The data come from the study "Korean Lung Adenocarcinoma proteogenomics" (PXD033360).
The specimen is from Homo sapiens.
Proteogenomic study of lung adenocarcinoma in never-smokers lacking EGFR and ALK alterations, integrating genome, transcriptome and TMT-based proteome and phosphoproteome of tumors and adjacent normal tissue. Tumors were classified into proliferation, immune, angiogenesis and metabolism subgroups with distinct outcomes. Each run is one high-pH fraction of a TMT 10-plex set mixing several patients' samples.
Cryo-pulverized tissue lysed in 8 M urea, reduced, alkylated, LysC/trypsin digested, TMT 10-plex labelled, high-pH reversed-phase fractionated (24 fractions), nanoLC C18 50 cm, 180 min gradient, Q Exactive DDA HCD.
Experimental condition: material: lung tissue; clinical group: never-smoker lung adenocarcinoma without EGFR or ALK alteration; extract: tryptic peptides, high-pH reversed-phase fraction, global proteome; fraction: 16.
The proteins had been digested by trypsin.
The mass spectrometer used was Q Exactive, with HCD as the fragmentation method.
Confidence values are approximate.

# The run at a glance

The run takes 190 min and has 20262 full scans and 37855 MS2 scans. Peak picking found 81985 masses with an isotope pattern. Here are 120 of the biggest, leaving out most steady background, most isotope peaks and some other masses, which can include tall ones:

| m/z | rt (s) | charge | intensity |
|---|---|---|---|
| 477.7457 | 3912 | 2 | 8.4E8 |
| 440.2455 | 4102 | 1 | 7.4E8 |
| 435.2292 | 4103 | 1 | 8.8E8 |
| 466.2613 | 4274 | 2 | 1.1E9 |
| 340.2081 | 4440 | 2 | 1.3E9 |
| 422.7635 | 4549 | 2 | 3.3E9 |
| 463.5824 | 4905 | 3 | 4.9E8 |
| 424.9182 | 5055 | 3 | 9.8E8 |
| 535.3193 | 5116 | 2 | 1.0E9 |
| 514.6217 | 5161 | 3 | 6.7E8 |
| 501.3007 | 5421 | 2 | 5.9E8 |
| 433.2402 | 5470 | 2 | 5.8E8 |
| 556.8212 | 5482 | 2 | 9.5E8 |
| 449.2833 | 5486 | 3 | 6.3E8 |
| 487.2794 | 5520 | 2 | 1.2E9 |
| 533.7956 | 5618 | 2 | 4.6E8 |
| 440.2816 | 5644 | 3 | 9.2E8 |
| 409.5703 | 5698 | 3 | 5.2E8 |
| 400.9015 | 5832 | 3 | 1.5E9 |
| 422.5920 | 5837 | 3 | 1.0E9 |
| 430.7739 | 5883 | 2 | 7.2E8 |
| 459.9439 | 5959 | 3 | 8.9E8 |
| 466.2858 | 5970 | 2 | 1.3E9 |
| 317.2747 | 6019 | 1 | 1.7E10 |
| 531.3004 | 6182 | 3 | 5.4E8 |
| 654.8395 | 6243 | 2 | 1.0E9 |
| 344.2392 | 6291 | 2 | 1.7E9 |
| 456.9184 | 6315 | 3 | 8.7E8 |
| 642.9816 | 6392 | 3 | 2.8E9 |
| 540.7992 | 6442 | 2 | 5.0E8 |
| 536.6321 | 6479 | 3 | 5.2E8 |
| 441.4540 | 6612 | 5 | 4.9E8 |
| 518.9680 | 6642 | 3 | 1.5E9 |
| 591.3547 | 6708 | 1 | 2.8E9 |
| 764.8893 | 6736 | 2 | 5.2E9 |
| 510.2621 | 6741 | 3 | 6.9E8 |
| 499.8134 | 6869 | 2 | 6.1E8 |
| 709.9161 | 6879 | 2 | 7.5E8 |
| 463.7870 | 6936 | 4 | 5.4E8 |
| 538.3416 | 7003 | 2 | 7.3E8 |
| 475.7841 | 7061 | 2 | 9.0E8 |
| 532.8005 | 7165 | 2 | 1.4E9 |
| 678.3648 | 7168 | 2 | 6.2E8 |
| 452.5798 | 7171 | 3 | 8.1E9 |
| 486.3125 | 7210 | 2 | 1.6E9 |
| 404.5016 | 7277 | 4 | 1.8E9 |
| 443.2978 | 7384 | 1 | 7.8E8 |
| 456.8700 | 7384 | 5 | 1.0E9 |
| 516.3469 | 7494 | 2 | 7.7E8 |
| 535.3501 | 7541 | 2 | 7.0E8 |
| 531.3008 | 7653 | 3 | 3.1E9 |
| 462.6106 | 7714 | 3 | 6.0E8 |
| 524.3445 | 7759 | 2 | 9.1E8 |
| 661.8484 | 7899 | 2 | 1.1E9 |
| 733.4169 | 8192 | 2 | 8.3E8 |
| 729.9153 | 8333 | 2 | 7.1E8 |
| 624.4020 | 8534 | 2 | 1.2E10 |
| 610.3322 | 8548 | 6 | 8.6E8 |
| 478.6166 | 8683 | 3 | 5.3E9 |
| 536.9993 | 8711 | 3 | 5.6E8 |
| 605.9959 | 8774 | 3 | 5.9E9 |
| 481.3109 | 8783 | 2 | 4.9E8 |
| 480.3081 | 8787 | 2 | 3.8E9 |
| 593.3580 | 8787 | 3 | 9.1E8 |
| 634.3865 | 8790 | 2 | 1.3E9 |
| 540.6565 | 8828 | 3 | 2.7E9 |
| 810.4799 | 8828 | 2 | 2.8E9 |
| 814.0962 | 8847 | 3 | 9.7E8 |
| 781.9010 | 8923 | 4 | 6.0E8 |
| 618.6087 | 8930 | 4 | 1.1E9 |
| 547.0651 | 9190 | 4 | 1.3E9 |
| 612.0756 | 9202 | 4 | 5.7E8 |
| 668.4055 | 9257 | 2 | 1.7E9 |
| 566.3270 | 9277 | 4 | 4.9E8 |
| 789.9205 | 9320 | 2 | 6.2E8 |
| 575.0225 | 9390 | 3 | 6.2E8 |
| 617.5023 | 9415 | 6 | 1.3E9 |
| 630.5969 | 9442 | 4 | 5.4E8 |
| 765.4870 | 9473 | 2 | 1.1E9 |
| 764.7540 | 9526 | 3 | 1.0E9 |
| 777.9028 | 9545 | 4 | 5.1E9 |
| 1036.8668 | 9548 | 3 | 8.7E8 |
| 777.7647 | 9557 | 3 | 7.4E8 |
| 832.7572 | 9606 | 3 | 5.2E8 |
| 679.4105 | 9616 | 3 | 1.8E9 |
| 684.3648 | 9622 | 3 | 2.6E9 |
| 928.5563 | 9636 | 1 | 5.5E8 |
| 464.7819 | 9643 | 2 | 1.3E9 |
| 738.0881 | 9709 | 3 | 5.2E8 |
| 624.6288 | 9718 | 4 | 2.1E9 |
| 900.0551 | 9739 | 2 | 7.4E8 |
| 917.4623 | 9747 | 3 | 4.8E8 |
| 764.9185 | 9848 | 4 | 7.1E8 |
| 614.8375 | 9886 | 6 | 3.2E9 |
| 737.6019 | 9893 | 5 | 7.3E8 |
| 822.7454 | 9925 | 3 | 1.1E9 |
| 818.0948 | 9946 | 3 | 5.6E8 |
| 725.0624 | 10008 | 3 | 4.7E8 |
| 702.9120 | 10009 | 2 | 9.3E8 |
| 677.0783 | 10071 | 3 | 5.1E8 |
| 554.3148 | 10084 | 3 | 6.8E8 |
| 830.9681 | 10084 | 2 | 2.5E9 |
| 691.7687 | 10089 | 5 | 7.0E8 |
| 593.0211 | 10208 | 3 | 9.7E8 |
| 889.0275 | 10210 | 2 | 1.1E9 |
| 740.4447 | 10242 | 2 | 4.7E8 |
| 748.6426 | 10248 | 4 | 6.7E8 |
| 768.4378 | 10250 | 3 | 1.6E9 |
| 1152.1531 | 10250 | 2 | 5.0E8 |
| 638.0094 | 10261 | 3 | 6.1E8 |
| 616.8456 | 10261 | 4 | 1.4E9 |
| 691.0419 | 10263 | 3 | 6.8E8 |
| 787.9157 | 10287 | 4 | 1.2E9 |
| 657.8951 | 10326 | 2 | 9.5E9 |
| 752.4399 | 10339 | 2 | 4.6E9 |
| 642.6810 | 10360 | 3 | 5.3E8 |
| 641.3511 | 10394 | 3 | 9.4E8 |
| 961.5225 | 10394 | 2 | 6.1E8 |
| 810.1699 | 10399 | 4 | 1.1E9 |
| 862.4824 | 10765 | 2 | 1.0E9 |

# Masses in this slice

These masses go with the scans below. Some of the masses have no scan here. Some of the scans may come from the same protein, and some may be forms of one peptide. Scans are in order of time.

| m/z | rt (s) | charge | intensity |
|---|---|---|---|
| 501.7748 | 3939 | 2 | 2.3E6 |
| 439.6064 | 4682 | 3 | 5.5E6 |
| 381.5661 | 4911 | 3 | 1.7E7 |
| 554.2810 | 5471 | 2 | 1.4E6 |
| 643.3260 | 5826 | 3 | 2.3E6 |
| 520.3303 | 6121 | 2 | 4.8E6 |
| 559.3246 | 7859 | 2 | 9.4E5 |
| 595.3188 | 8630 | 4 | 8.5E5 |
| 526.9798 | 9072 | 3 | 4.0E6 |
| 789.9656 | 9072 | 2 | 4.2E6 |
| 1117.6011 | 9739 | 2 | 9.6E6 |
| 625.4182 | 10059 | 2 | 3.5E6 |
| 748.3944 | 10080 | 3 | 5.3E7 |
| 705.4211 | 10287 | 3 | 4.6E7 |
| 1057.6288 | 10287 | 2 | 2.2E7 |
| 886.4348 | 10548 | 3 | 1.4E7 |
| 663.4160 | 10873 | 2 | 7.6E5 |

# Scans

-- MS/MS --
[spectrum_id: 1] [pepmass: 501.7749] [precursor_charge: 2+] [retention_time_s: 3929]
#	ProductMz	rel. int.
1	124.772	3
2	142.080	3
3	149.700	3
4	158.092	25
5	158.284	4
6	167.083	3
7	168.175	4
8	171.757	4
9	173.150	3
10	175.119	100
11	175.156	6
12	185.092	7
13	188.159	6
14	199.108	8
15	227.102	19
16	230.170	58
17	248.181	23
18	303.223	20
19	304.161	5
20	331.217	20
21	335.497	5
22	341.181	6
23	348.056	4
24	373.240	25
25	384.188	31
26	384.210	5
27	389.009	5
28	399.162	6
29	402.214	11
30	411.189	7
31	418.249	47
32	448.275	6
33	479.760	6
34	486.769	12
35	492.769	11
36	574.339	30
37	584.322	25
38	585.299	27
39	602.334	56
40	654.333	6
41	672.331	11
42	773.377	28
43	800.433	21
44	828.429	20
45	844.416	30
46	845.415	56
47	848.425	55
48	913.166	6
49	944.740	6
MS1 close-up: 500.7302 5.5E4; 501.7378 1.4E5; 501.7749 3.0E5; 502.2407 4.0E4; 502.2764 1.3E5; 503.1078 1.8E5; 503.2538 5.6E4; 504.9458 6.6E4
Annotation:
y1 +R: 175.119
y2 +E: 304.161
y5 +PSP: 585.299
y6 +S: 672.331
b1 +(tmt)-T: 331.217
b2 +S: 418.249
b4 +PS: 602.334
b6 +PE: 828.429
y1-NH3: 158.092
y3-NH3: 384.188
b4-H2O: 584.322
a1: 303.223
a4: 574.339
a6: 800.433
parent-H2O(2+): 492.769
internal SP-H2O: 167.083
internal SP: 185.092
internal PE-CO: 199.108
internal PE: 227.102
internal PSPE: 411.189
cleaved tag: 230.170
Top candidate: (tmt)-TSPSPER 0.95
Source protein: Tripartite motif-containing protein 14 (TRIM14, Q14142)

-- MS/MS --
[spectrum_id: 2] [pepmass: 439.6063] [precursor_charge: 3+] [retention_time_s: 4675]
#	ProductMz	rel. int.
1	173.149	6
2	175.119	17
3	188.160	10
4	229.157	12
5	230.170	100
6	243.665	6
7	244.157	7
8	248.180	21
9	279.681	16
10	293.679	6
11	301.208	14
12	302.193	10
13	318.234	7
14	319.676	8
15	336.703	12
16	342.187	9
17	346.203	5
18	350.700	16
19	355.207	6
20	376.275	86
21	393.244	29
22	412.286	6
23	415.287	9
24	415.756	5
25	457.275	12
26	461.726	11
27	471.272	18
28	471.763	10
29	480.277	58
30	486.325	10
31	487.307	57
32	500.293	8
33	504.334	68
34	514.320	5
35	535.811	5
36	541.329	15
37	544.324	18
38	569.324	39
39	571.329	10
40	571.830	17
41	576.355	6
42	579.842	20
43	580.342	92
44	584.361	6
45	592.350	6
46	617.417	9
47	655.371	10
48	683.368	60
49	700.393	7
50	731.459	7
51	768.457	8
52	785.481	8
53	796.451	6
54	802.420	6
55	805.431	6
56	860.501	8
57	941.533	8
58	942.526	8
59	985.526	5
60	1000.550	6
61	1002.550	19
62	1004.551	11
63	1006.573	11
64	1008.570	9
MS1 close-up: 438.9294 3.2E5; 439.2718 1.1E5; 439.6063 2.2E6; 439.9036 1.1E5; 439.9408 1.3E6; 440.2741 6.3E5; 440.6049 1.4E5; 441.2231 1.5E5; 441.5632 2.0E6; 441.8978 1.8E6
Annotation:
y1 +K(tmt): 376.275
y2 +Q: 504.334
y3 +I: 617.417
y4 +N: 731.459
y5 +E: 860.501
b1 +(tmt)-A: 301.208
b2(2+) +R: 229.157
b3(2+) +E: 293.679
b4 +N: 700.393
b4(2+): 350.700
b6 +IQ: 941.533
b6(2+): 471.272
y2-H2O: 486.325
y2-NH3: 487.307
y2-NH3(2+): 244.157
y6-NH3(2+): 500.293
b3-NH3: 569.324
b4-NH3: 683.368
b4-NH3(2+): 342.187
b5-NH3: 796.451
cleaved tag: 230.170
Top candidate: (tmt)-ARENIQK(tmt) 0.99
Source protein: Elongation factor 1-delta (EEF1D, P29692)

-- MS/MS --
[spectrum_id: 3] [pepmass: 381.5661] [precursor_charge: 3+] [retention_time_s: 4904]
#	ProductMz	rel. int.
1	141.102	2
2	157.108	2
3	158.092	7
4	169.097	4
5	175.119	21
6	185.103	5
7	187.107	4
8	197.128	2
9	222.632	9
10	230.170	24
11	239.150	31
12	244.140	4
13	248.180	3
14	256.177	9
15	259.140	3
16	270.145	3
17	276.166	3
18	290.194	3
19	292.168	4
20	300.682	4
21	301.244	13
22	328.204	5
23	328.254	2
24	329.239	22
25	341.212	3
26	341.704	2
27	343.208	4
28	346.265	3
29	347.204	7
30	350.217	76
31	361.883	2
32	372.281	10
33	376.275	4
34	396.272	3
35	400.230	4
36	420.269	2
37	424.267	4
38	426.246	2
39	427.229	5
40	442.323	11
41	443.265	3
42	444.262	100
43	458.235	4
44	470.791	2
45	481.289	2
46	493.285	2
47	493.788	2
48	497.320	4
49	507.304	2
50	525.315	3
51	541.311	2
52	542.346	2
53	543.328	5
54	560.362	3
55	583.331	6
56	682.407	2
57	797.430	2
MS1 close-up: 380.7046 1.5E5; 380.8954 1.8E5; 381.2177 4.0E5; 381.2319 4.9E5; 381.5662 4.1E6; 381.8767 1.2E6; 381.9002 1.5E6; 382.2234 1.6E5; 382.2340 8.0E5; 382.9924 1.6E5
Annotation:
y1 +R: 175.119
y2 +T: 276.166
y3 +A: 347.204
y4(2+) +P: 222.632
y5(2+) +R: 300.682
b1 +(tmt)-V: 329.239
b2 +D: 444.262
b3 +V: 543.328
y1-H2O: 157.108
y1-NH3: 158.092
y2-NH3: 259.140
y4-H2O: 426.246
y4-NH3: 427.229
y5-NH3: 583.331
y5-NH3(2+): 292.168
y7-NH3: 797.430
b4-NH3: 682.407
b4-H2O(2+): 341.212
b4-NH3(2+): 341.704
a1: 301.244
internal PA-CO: 141.102
internal PA: 169.097
internal VR: 256.177
internal PAT: 270.145
internal VRPA: 424.267
cleaved tag: 230.170
Top candidate: (tmt)-VDVRPATR 0.99
Source protein: Cleavage and polyadenylation specificity factor subunit 7 (CPSF7, Q8N684)

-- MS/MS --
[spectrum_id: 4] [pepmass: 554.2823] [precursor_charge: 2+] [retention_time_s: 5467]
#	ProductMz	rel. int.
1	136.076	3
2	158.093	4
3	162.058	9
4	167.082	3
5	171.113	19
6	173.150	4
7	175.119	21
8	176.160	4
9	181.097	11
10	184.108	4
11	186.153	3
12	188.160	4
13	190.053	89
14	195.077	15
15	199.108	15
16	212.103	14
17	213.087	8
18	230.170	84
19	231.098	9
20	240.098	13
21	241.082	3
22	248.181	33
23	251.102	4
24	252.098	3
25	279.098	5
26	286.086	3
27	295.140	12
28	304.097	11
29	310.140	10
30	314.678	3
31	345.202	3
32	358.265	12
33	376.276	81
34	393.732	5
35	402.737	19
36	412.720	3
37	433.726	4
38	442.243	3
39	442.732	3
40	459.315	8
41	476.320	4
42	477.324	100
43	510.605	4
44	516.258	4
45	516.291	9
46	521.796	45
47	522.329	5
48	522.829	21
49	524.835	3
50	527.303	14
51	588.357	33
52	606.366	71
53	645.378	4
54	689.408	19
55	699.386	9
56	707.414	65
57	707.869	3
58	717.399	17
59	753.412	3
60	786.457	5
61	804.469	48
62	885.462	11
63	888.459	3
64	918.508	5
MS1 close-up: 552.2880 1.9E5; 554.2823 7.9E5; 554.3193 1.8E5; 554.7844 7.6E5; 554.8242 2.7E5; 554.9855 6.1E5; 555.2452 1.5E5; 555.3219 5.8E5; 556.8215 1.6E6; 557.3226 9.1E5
Annotation:
y1 +K(tmt): 376.276
y2 +T: 477.324
y3 +E: 606.366
y4 +T: 707.414
y5 +P: 804.469
y5(2+): 402.737
y6 +N: 918.508
b1 +(ac)-M(ox): 190.053
b2 +N: 304.097
y1-H2O: 358.265
y2-H2O: 459.315
y3-H2O: 588.357
y4-H2O: 689.408
y4-H2O(2+): 345.202
y5-H2O: 786.457
y5-H2O(2+): 393.732
b2-CH4SO: 240.098
b2-H2O: 286.086
a1: 162.058
internal PT-CO: 171.113
internal PT-H2O: 181.097
internal NP-CO: 184.108
internal PT: 199.108
internal NP: 212.103
internal TE-H2O: 213.087
internal TE: 231.098
cleaved tag: 230.170
Top candidate: (ac)-M(ox)NPTETK(tmt) 0.99
Source protein: Calpastatin (CAST, P20810)

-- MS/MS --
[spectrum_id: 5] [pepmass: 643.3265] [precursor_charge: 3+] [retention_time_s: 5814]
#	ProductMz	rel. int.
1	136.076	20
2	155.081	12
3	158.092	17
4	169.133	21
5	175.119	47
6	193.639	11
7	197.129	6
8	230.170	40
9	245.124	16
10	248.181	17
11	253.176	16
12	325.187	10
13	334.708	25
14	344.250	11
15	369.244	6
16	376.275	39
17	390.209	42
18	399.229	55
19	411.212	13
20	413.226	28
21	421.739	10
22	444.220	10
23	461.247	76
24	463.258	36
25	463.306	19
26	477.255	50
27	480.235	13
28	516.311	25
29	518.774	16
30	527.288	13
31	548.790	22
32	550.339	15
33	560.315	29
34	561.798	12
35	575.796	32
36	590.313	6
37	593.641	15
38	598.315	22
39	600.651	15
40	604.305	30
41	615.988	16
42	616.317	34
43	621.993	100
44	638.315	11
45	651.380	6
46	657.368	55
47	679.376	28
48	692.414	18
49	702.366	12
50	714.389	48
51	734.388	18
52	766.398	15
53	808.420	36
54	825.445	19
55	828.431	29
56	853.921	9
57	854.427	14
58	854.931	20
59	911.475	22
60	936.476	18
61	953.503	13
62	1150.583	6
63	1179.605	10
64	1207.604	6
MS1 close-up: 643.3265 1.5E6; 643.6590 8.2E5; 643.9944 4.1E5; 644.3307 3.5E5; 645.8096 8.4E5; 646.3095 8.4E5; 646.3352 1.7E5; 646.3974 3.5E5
Annotation:
y1 +R: 175.119
y4 +GAS: 390.209
y5 +A: 461.247
y6 +V: 560.315
y7 +P: 657.368
y8 +G: 714.389
y9 +N: 828.431
b1(2+) +(tmt)-R: 193.639
b4 +FYE: 825.445
b4(2+): 413.226
b5 +Q: 953.503
b5(2+): 477.255
y1-NH3: 158.092
y2-NH3: 245.124
y5-NH3: 444.220
y10-CH4SO: 911.475
b2-NH3: 516.311
b3-NH3: 679.376
b4-NH3: 808.420
b5-NH3: 936.476
b7-CH4SO: 1150.583
b8-CH4SO: 1207.604
parent-CH4SO(3+): 621.993
internal GP: 155.081
internal PV-CO: 169.133
internal PV: 197.129
internal GPVA: 325.187
immonium Y: 136.076
cleaved tag: 230.170
Top candidate: (tmt)-RFYEQM(ox)NGPVAGASR 0.99
Source protein: Elongation factor 1-delta (EEF1D, P29692)

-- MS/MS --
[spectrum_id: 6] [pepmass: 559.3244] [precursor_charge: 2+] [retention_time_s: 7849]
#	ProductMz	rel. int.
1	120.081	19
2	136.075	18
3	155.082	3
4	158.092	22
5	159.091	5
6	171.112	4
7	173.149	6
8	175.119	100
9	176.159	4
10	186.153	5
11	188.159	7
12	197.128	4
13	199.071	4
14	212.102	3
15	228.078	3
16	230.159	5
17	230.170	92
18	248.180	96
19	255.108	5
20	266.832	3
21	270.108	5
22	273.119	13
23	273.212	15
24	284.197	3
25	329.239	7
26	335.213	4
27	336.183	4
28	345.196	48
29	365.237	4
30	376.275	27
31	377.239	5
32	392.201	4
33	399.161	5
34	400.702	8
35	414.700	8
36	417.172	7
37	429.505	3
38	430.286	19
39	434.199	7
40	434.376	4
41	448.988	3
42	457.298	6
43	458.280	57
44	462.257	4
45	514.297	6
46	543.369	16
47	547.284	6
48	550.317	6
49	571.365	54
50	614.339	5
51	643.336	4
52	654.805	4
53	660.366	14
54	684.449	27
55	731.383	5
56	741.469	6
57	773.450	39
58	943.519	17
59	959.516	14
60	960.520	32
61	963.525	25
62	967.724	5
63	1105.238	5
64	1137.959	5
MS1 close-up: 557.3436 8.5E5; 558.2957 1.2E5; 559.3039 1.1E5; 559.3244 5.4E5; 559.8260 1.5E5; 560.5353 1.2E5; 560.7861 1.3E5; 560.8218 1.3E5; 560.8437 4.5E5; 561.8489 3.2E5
Annotation:
y1 +R: 175.119
y4 +GSD: 434.199
y5 +L: 547.284
y6 +I: 660.366
y7 +L: 773.450
b1 +(tmt)-D: 345.196
b2 +L: 458.280
b3 +I: 571.365
b4 +L: 684.449
b5 +G: 741.469
y1-NH3: 158.092
y2-NH3: 273.119
y4-NH3: 417.172
y6-NH3: 643.336
a2: 430.286
a3: 543.369
parent-H2O(2+): 550.317
internal LG: 171.112
internal ILG: 284.197
cleaved tag: 230.170
Top candidate: (tmt)-DLILGSDR 0.99
Source protein: LisH domain-containing protein ARMC9 (ARMC9, Q7Z3E5)

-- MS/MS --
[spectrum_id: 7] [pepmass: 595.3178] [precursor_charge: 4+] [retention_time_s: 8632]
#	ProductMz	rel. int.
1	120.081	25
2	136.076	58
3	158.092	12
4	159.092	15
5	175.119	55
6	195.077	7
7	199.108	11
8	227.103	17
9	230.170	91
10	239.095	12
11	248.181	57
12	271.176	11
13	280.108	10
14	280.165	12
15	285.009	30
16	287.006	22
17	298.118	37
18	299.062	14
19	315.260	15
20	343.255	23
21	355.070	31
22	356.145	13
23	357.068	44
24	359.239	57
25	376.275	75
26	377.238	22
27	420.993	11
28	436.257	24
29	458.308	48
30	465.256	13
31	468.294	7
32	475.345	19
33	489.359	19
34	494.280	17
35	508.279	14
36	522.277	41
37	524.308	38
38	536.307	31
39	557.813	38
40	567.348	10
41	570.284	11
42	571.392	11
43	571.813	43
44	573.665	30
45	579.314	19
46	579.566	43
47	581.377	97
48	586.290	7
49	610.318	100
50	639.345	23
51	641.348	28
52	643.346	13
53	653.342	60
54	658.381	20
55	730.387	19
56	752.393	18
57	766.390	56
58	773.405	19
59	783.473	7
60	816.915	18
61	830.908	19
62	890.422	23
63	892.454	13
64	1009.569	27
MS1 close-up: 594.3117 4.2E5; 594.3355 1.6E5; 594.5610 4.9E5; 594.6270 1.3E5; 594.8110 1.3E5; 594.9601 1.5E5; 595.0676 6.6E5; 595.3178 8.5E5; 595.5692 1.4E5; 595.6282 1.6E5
Annotation:
y1 +R: 175.119
y3 +AL: 359.239
y4 +V: 458.308
y5 +I: 571.392
b1 +(tmt)-I: 343.255
b3 +WE: 658.381
b4 +D: 773.405
b5(2+) +R: 465.256
b6(2+) +N: 522.277
b7(2+) +V: 571.813
b8(2+) +Y: 653.342
b10(2+) +PE: 766.390
b11(2+) +E: 830.908
y1-NH3: 158.092
y2-NH3: 271.176
y7-CH4SO: 783.473
y9-CH4SO: 1009.569
a1: 315.260
parent-CH4SO(4+): 579.314
internal PEE: 356.145
immonium Y: 136.076
immonium W: 159.092
cleaved tag: 230.170
parent-CH4SO(4+) isotope: 579.566
Top candidate: (tmt)-IWEDRNVYPEEM(ox)IVALR 0.90
Source protein: Regulation of nuclear pre-mRNA domain-containing protein 2 (RPRD2, Q5VT52)

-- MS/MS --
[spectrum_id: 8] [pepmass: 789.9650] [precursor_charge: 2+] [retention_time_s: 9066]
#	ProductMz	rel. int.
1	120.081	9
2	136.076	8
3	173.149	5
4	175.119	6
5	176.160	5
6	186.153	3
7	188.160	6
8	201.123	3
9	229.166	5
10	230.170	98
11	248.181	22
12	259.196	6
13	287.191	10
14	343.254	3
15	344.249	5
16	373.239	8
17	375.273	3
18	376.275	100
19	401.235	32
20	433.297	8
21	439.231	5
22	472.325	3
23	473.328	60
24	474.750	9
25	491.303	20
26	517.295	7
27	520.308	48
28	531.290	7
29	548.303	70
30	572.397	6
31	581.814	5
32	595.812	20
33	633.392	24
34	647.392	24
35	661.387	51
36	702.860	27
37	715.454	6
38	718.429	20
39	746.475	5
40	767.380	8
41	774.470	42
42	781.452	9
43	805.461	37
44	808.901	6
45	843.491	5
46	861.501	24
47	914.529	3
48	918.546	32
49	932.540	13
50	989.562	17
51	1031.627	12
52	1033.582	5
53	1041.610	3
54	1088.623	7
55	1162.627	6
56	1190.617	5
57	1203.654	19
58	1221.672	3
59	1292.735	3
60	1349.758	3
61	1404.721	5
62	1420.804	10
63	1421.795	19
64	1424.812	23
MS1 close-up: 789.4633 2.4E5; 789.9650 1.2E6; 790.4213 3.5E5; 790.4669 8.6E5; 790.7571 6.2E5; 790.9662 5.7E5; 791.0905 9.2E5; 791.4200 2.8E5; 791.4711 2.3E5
Annotation:
y1 +K(tmt): 376.275
y2 +D: 491.303
y4 +GV: 647.392
y5 +A: 718.429
y6 +S: 805.461
y7 +L: 918.546
y8 +I: 1031.627
y10 +NF: 1292.735
b1 +(tmt)-G: 287.191
b2 +N: 401.235
b3 +F: 548.303
b4 +I: 661.387
b5 +L: 774.470
b6 +S: 861.501
b7 +A: 932.540
b8 +G: 989.562
b9 +V: 1088.623
b10 +D: 1203.654
b6-H2O: 843.491
b7-H2O: 914.529
a1: 259.196
a2: 373.239
a3: 520.308
a4: 633.392
a5: 746.475
parent-NH3(2+): 781.452
internal LS: 201.123
immonium F: 120.081
cleaved tag: 230.170
Top candidate: (tmt)-GNFILSAGVDK(tmt) 0.99
Source protein: F-box-like/WD repeat-containing protein TBL1XR1 (TBL1XR1, Q9BZK7)

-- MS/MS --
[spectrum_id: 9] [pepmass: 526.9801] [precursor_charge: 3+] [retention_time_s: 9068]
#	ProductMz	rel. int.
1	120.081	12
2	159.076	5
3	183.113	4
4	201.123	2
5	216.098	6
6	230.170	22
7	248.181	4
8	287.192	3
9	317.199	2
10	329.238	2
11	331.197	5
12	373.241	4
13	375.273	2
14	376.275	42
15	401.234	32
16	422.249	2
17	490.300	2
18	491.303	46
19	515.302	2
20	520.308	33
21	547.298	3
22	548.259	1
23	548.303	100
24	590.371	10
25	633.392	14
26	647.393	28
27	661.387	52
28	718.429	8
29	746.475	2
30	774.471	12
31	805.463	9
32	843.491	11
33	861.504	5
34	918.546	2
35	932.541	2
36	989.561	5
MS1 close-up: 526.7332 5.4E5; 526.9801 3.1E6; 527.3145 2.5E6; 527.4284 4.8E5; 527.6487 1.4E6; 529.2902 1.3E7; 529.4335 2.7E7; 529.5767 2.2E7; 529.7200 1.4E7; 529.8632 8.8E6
Same neutral mass as scan 8, in a different charge state and at about the same time. Shared peaks include scan 8's b7, b8, y1, y2, y4, y5, y6 and y7.
Annotation:
y1 +K(tmt): 376.275
y2 +D: 491.303
y3 +V: 590.371
y4 +G: 647.393
y5 +A: 718.429
y6 +S: 805.463
y7 +L: 918.546
b1 +(tmt)-G: 287.192
b2 +N: 401.234
b3 +F: 548.303
b4 +I: 661.387
b5 +L: 774.471
b6 +S: 861.504
b7 +A: 932.541
b8 +G: 989.561
b6-H2O: 843.491
a2: 373.241
a3: 520.308
a4: 633.392
a5: 746.475
internal SA: 159.076
internal LS-H2O: 183.113
internal LS: 201.123
internal SAG: 216.098
immonium F: 120.081
cleaved tag: 230.170
Top candidate: (tmt)-GNFILSAGVDK(tmt) 0.99
Source protein: F-box-like/WD repeat-containing protein TBL1XR1 (TBL1XR1, Q9BZK7)

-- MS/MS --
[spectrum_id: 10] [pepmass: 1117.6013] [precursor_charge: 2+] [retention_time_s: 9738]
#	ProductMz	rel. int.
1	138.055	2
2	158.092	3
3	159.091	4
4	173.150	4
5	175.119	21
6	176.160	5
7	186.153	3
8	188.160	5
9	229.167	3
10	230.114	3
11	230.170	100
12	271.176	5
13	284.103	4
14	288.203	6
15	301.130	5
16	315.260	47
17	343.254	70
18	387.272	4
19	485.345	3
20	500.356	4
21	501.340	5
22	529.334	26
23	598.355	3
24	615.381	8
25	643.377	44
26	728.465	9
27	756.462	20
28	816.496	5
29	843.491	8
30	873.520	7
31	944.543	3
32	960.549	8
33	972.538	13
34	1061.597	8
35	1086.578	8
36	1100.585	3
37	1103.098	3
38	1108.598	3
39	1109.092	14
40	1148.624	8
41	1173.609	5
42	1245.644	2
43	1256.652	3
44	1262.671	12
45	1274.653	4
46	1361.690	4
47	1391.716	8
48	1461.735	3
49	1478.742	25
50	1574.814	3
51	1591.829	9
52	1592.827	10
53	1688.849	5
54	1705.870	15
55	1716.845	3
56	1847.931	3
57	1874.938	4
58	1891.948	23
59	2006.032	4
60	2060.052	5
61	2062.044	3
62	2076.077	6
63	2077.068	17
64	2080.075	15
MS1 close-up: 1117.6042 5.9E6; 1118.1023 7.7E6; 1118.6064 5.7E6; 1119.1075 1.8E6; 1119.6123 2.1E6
Annotation:
y1 +R: 175.119
y2 +L: 288.203
y3 +V: 387.272
y4 +L: 500.356
y7 +STQ: 816.496
y8 +G: 873.520
y9 +S: 960.549
y10 +T: 1061.597
y11 +S: 1148.624
y12 +N: 1262.671
y13 +E: 1391.716
y14 +S: 1478.742
y15 +L: 1591.829
y16 +N: 1705.870
y17 +W: 1891.948
b1 +(tmt)-I: 343.254
b2 +W: 529.334
b3 +N: 643.377
b4 +L: 756.462
b5 +S: 843.491
b6 +E: 972.538
b7 +N: 1086.578
b8 +S: 1173.609
b9 +T: 1274.653
b10 +S: 1361.690
b15: 1847.931
y1-NH3: 158.092
y2-NH3: 271.176
y12-NH3: 1245.644
y15-NH3: 1574.814
y16-NH3: 1688.849
y17-NH3: 1874.938
b9-H2O: 1256.652
b14-H2O: 1716.845
a1: 315.260
a2: 501.340
a3: 615.381
a4: 728.465
a6: 944.543
parent-H2O(2+): 1108.598
parent-NH3(2+): 1109.092
internal TQ: 230.114
internal WN: 301.130
immonium W: 159.091
cleaved tag: 230.170
y15 isotope: 1592.827
Top candidate: (tmt)-IWNLSENSTSGSTQLVLR 0.99
Source protein: F-box-like/WD repeat-containing protein TBL1XR1 (TBL1XR1, Q9BZK7)

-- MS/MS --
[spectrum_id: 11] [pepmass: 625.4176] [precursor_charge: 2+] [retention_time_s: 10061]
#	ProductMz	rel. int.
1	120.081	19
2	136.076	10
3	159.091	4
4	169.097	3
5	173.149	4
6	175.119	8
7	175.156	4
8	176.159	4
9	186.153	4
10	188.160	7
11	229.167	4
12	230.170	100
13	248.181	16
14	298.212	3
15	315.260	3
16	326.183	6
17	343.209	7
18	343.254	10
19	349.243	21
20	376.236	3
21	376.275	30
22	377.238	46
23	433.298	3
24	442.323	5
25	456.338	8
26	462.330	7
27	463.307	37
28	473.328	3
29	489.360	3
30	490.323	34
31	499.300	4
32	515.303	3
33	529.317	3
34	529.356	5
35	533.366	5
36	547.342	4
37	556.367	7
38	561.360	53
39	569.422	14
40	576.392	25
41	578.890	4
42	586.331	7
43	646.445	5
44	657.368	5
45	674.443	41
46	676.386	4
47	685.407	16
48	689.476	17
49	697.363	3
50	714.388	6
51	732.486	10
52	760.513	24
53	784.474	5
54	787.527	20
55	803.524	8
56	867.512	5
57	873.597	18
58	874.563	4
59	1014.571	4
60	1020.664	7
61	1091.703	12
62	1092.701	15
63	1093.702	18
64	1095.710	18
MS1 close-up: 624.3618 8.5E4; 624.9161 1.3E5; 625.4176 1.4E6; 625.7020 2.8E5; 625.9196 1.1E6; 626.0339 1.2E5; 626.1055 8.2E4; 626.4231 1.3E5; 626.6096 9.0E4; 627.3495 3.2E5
Annotation:
y1 +K(tmt): 376.275
y2 +S: 463.307
y3 +I: 576.392
y4 +L: 689.476
y5 +A: 760.513
y6 +L: 873.597
b1 +(tmt)-F: 377.238
b2 +L: 490.323
b3 +A: 561.360
b4 +L: 674.443
b5 +I: 787.527
b6 +S: 874.563
a1: 349.243
a2: 462.330
a3: 533.366
a4: 646.445
internal LAL: 298.212
immonium F: 120.081
cleaved tag: 230.170
Top candidate: (tmt)-FLALISK(tmt) 0.99
Source protein: LisH domain-containing protein ARMC9 (ARMC9, Q7Z3E5)

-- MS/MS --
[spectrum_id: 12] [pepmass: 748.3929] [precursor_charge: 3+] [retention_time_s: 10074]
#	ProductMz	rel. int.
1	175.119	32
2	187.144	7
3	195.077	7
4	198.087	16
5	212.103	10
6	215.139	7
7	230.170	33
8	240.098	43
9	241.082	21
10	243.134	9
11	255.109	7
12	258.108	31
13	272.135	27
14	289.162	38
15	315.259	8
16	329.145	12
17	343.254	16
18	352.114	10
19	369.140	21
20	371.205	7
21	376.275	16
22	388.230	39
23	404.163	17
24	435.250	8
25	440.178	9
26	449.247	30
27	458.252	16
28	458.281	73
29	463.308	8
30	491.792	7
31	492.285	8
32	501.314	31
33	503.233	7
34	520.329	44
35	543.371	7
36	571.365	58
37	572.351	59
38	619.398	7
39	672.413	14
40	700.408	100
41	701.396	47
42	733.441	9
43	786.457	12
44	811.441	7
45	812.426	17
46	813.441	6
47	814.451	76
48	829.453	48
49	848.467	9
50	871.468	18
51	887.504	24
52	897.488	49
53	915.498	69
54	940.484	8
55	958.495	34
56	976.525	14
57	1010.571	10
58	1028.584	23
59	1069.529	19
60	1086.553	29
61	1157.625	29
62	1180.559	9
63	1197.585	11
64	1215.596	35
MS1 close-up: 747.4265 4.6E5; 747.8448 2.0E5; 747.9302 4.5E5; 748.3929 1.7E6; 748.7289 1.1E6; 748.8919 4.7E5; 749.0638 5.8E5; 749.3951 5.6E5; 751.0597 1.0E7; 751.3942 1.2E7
Annotation:
y1 +R: 175.119
y2 +N: 289.162
y3 +V: 388.230
y4 +L: 501.314
y5 +A: 572.351
y6 +E: 701.396
y7 +Q: 829.453
y8 +E: 958.495
y9 +Q: 1086.553
y10 +E: 1215.596
b1 +(tmt)-I: 343.254
b2 +D: 458.281
b3 +L: 571.365
b4 +E: 700.408
b5 +N: 814.451
b6 +T: 915.498
b7 +L: 1028.584
b8 +E: 1157.625
y2-NH3: 272.135
y3-NH3: 371.205
y7-H2O: 811.441
y7-NH3: 812.426
y8-H2O: 940.484
y9-NH3: 1069.529
y10-H2O: 1197.585
b6-H2O: 897.488
b7-H2O: 1010.571
a1: 315.259
a3: 543.371
a4: 672.413
a5: 786.457
a6: 887.504
internal TL-CO: 187.144
internal TL: 215.139
internal EQ-H2O: 240.098
internal LE: 243.134
internal EQ: 258.108
internal QEA: 329.145
cleaved tag: 230.170
Top candidate: (tmt)-IDLENTLEQEQEALVNR 0.99
Source protein: Coiled-coil domain-containing protein 6 (CCDC6, Q16204)

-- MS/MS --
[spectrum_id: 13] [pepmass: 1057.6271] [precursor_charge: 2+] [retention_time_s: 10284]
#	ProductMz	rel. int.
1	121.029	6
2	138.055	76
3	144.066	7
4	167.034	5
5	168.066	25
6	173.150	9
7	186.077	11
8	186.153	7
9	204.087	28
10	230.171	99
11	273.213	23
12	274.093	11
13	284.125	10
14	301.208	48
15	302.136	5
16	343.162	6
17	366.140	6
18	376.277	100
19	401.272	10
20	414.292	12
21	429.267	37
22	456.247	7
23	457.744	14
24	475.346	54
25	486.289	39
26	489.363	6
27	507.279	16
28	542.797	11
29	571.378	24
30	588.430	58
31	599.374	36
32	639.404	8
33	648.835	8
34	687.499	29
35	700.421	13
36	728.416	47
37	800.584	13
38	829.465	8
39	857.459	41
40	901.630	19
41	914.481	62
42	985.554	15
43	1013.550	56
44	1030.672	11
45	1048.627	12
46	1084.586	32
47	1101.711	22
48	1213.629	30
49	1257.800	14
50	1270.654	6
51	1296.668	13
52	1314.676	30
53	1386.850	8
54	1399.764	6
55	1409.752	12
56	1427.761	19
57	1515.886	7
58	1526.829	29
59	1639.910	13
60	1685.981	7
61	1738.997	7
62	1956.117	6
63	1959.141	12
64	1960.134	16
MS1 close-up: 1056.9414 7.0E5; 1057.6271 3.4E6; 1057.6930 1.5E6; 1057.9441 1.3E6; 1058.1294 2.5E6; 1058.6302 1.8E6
Annotation:
y1 +K(tmt): 376.277
y2 +V: 475.346
y3 +L: 588.430
y4 +V: 687.499
y5 +L: 800.584
y6 +T: 901.630
y7 +E: 1030.672
y8 +A: 1101.711
y10 +GV: 1257.800
y11 +E: 1386.850
y12 +E: 1515.886
y14 +GL: 1685.981
b1 +(tmt)-A: 301.208
b2 +Q: 429.267
b3 +G: 486.289
b4 +L: 599.374
b5 +E: 728.416
b6 +E: 857.459
b7 +G: 914.481
b8 +V: 1013.550
b9 +A: 1084.586
b10 +E: 1213.629
b11 +T: 1314.676
b12 +L: 1427.761
b13 +V: 1526.829
b14 +L: 1639.910
b15 +V: 1738.997
b11-H2O: 1296.668
b12-H2O: 1409.752
a1: 273.213
a2: 401.272
a4: 571.378
a5: 700.421
a6: 829.465
a8: 985.554
a12: 1399.764
parent-H2O(2+): 1048.627
internal AET-H2O: 284.125
internal AET: 302.136
cleaved tag: 230.171
Top candidate: (tmt)-AQGLEEGVAETLVLVK(tmt) 0.99
Source protein: Inactive tyrosine-protein kinase 7 (PTK7, Q13308)

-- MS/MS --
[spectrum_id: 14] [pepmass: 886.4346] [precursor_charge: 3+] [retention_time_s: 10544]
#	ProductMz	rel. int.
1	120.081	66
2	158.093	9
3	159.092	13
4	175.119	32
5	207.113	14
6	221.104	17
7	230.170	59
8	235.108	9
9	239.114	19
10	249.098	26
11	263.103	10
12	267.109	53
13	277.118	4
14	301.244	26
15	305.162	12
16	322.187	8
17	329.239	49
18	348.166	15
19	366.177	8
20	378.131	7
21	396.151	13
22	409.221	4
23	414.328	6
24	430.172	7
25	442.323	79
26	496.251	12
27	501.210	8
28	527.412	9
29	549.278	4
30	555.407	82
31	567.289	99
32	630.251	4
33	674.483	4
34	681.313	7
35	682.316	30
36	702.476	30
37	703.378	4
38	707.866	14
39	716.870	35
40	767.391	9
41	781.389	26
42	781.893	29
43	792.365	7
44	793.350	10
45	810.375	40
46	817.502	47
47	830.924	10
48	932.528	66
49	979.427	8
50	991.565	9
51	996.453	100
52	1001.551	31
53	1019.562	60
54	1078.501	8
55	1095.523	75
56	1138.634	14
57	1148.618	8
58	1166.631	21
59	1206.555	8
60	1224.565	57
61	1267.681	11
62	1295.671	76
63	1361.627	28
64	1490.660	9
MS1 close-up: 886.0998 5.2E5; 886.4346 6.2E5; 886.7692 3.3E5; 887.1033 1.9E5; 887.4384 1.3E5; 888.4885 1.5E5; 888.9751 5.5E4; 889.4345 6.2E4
Annotation: -
Top candidate: unknown

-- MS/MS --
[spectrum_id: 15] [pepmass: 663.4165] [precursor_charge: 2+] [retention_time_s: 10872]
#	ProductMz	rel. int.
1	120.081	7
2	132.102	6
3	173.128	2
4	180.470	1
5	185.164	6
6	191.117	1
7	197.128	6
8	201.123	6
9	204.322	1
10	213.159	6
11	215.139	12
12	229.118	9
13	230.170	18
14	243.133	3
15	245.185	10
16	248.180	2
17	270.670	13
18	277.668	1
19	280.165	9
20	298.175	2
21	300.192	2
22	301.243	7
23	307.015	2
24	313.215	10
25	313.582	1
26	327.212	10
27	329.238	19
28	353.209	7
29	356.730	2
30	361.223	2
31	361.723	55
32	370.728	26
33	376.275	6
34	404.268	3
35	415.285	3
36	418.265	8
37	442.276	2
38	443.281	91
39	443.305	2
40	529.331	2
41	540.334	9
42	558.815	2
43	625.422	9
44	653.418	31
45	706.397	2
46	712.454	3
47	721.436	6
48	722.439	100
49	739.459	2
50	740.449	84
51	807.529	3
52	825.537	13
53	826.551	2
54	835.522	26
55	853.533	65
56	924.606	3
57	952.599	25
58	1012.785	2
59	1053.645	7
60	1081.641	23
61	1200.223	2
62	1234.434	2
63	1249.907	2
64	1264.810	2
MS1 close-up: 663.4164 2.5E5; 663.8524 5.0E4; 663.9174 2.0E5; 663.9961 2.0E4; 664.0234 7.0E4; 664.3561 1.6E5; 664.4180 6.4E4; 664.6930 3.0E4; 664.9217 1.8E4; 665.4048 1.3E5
Annotation:
y1 +I: 132.102
y2 +I: 245.185
b1 +(tmt)-V: 329.238
b2 +N: 443.281
b3 +P: 540.334
b4 +L: 653.418
b5 +S: 740.449
b6 +L: 853.533
b7 +V: 952.599
b8 +E: 1081.641
b5-H2O: 722.439
b6-H2O: 835.522
a1: 301.243
a2: 415.285
a4: 625.422
a5: 712.454
a6: 825.537
a7: 924.606
a8: 1053.645
internal LS-CO: 173.128
internal LV-CO: 185.164
internal LS: 201.123
internal LV: 213.159
internal EI-CO: 215.139
internal VE: 229.118
internal EI: 243.133
internal PLS-H2O: 280.165
internal PLS: 298.175
internal SLV: 300.192
cleaved tag: 230.170
Top candidate: (tmt)-VNPLSLVEII 0.99
Source protein: 26S proteasome non-ATPase regulatory subunit 13 (PSMD13, Q9UNM6)

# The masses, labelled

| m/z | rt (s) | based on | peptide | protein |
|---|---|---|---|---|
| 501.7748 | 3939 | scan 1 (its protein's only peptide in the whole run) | (tmt)-TSPSPER | TRIM14 (rests on one peptide) |
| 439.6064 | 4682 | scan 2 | (tmt)-ARENIQK(tmt) | EEF1D |
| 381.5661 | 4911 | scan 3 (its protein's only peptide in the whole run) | (tmt)-VDVRPATR | CPSF7 (rests on one peptide) |
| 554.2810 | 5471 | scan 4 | (ac)-M(ox)NPTETK(tmt) | CAST |
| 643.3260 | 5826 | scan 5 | (tmt)-RFYEQM(ox)NGPVAGASR | EEF1D |
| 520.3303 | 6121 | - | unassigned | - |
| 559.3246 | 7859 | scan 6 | (tmt)-DLILGSDR | ARMC9 |
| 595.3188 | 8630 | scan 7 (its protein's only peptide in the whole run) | (tmt)-IWEDRNVYPEEM(ox)IVALR | RPRD2 (rests on one peptide) |
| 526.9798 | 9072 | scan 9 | (tmt)-GNFILSAGVDK(tmt) | TBL1XR1 |
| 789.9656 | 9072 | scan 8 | (tmt)-GNFILSAGVDK(tmt) | TBL1XR1 |
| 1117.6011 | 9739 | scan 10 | (tmt)-IWNLSENSTSGSTQLVLR | TBL1XR1 |
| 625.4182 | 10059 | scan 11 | (tmt)-FLALISK(tmt) | ARMC9 |
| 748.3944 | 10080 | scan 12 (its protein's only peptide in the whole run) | (tmt)-IDLENTLEQEQEALVNR | CCDC6 (rests on one peptide) |
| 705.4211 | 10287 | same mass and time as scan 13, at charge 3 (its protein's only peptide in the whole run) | (tmt)-AQGLEEGVAETLVLVK(tmt) | PTK7 (rests on one peptide) |
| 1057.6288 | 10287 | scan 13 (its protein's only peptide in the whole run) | (tmt)-AQGLEEGVAETLVLVK(tmt) | PTK7 (rests on one peptide) |
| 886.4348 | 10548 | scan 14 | unassigned | - |
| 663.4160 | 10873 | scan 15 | (tmt)-VNPLSLVEII | PSMD13 |

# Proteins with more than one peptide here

- Scans 2 and 5: 2 peptides of Elongation factor 1-delta (EEF1D, P29692). These scans cover residues 24-38 and 53-59 of its 281 residues.
- Scans 6 and 11: 2 peptides of LisH domain-containing protein ARMC9 (ARMC9, Q7Z3E5). These scans cover residues 182-188 and 324-331 of its 818 residues.
- Scans 8, 9 and 10: 2 peptides of F-box-like/WD repeat-containing protein TBL1XR1 (TBL1XR1, Q9BZK7). These scans cover residues 195-212 and 278-288 of its 514 residues.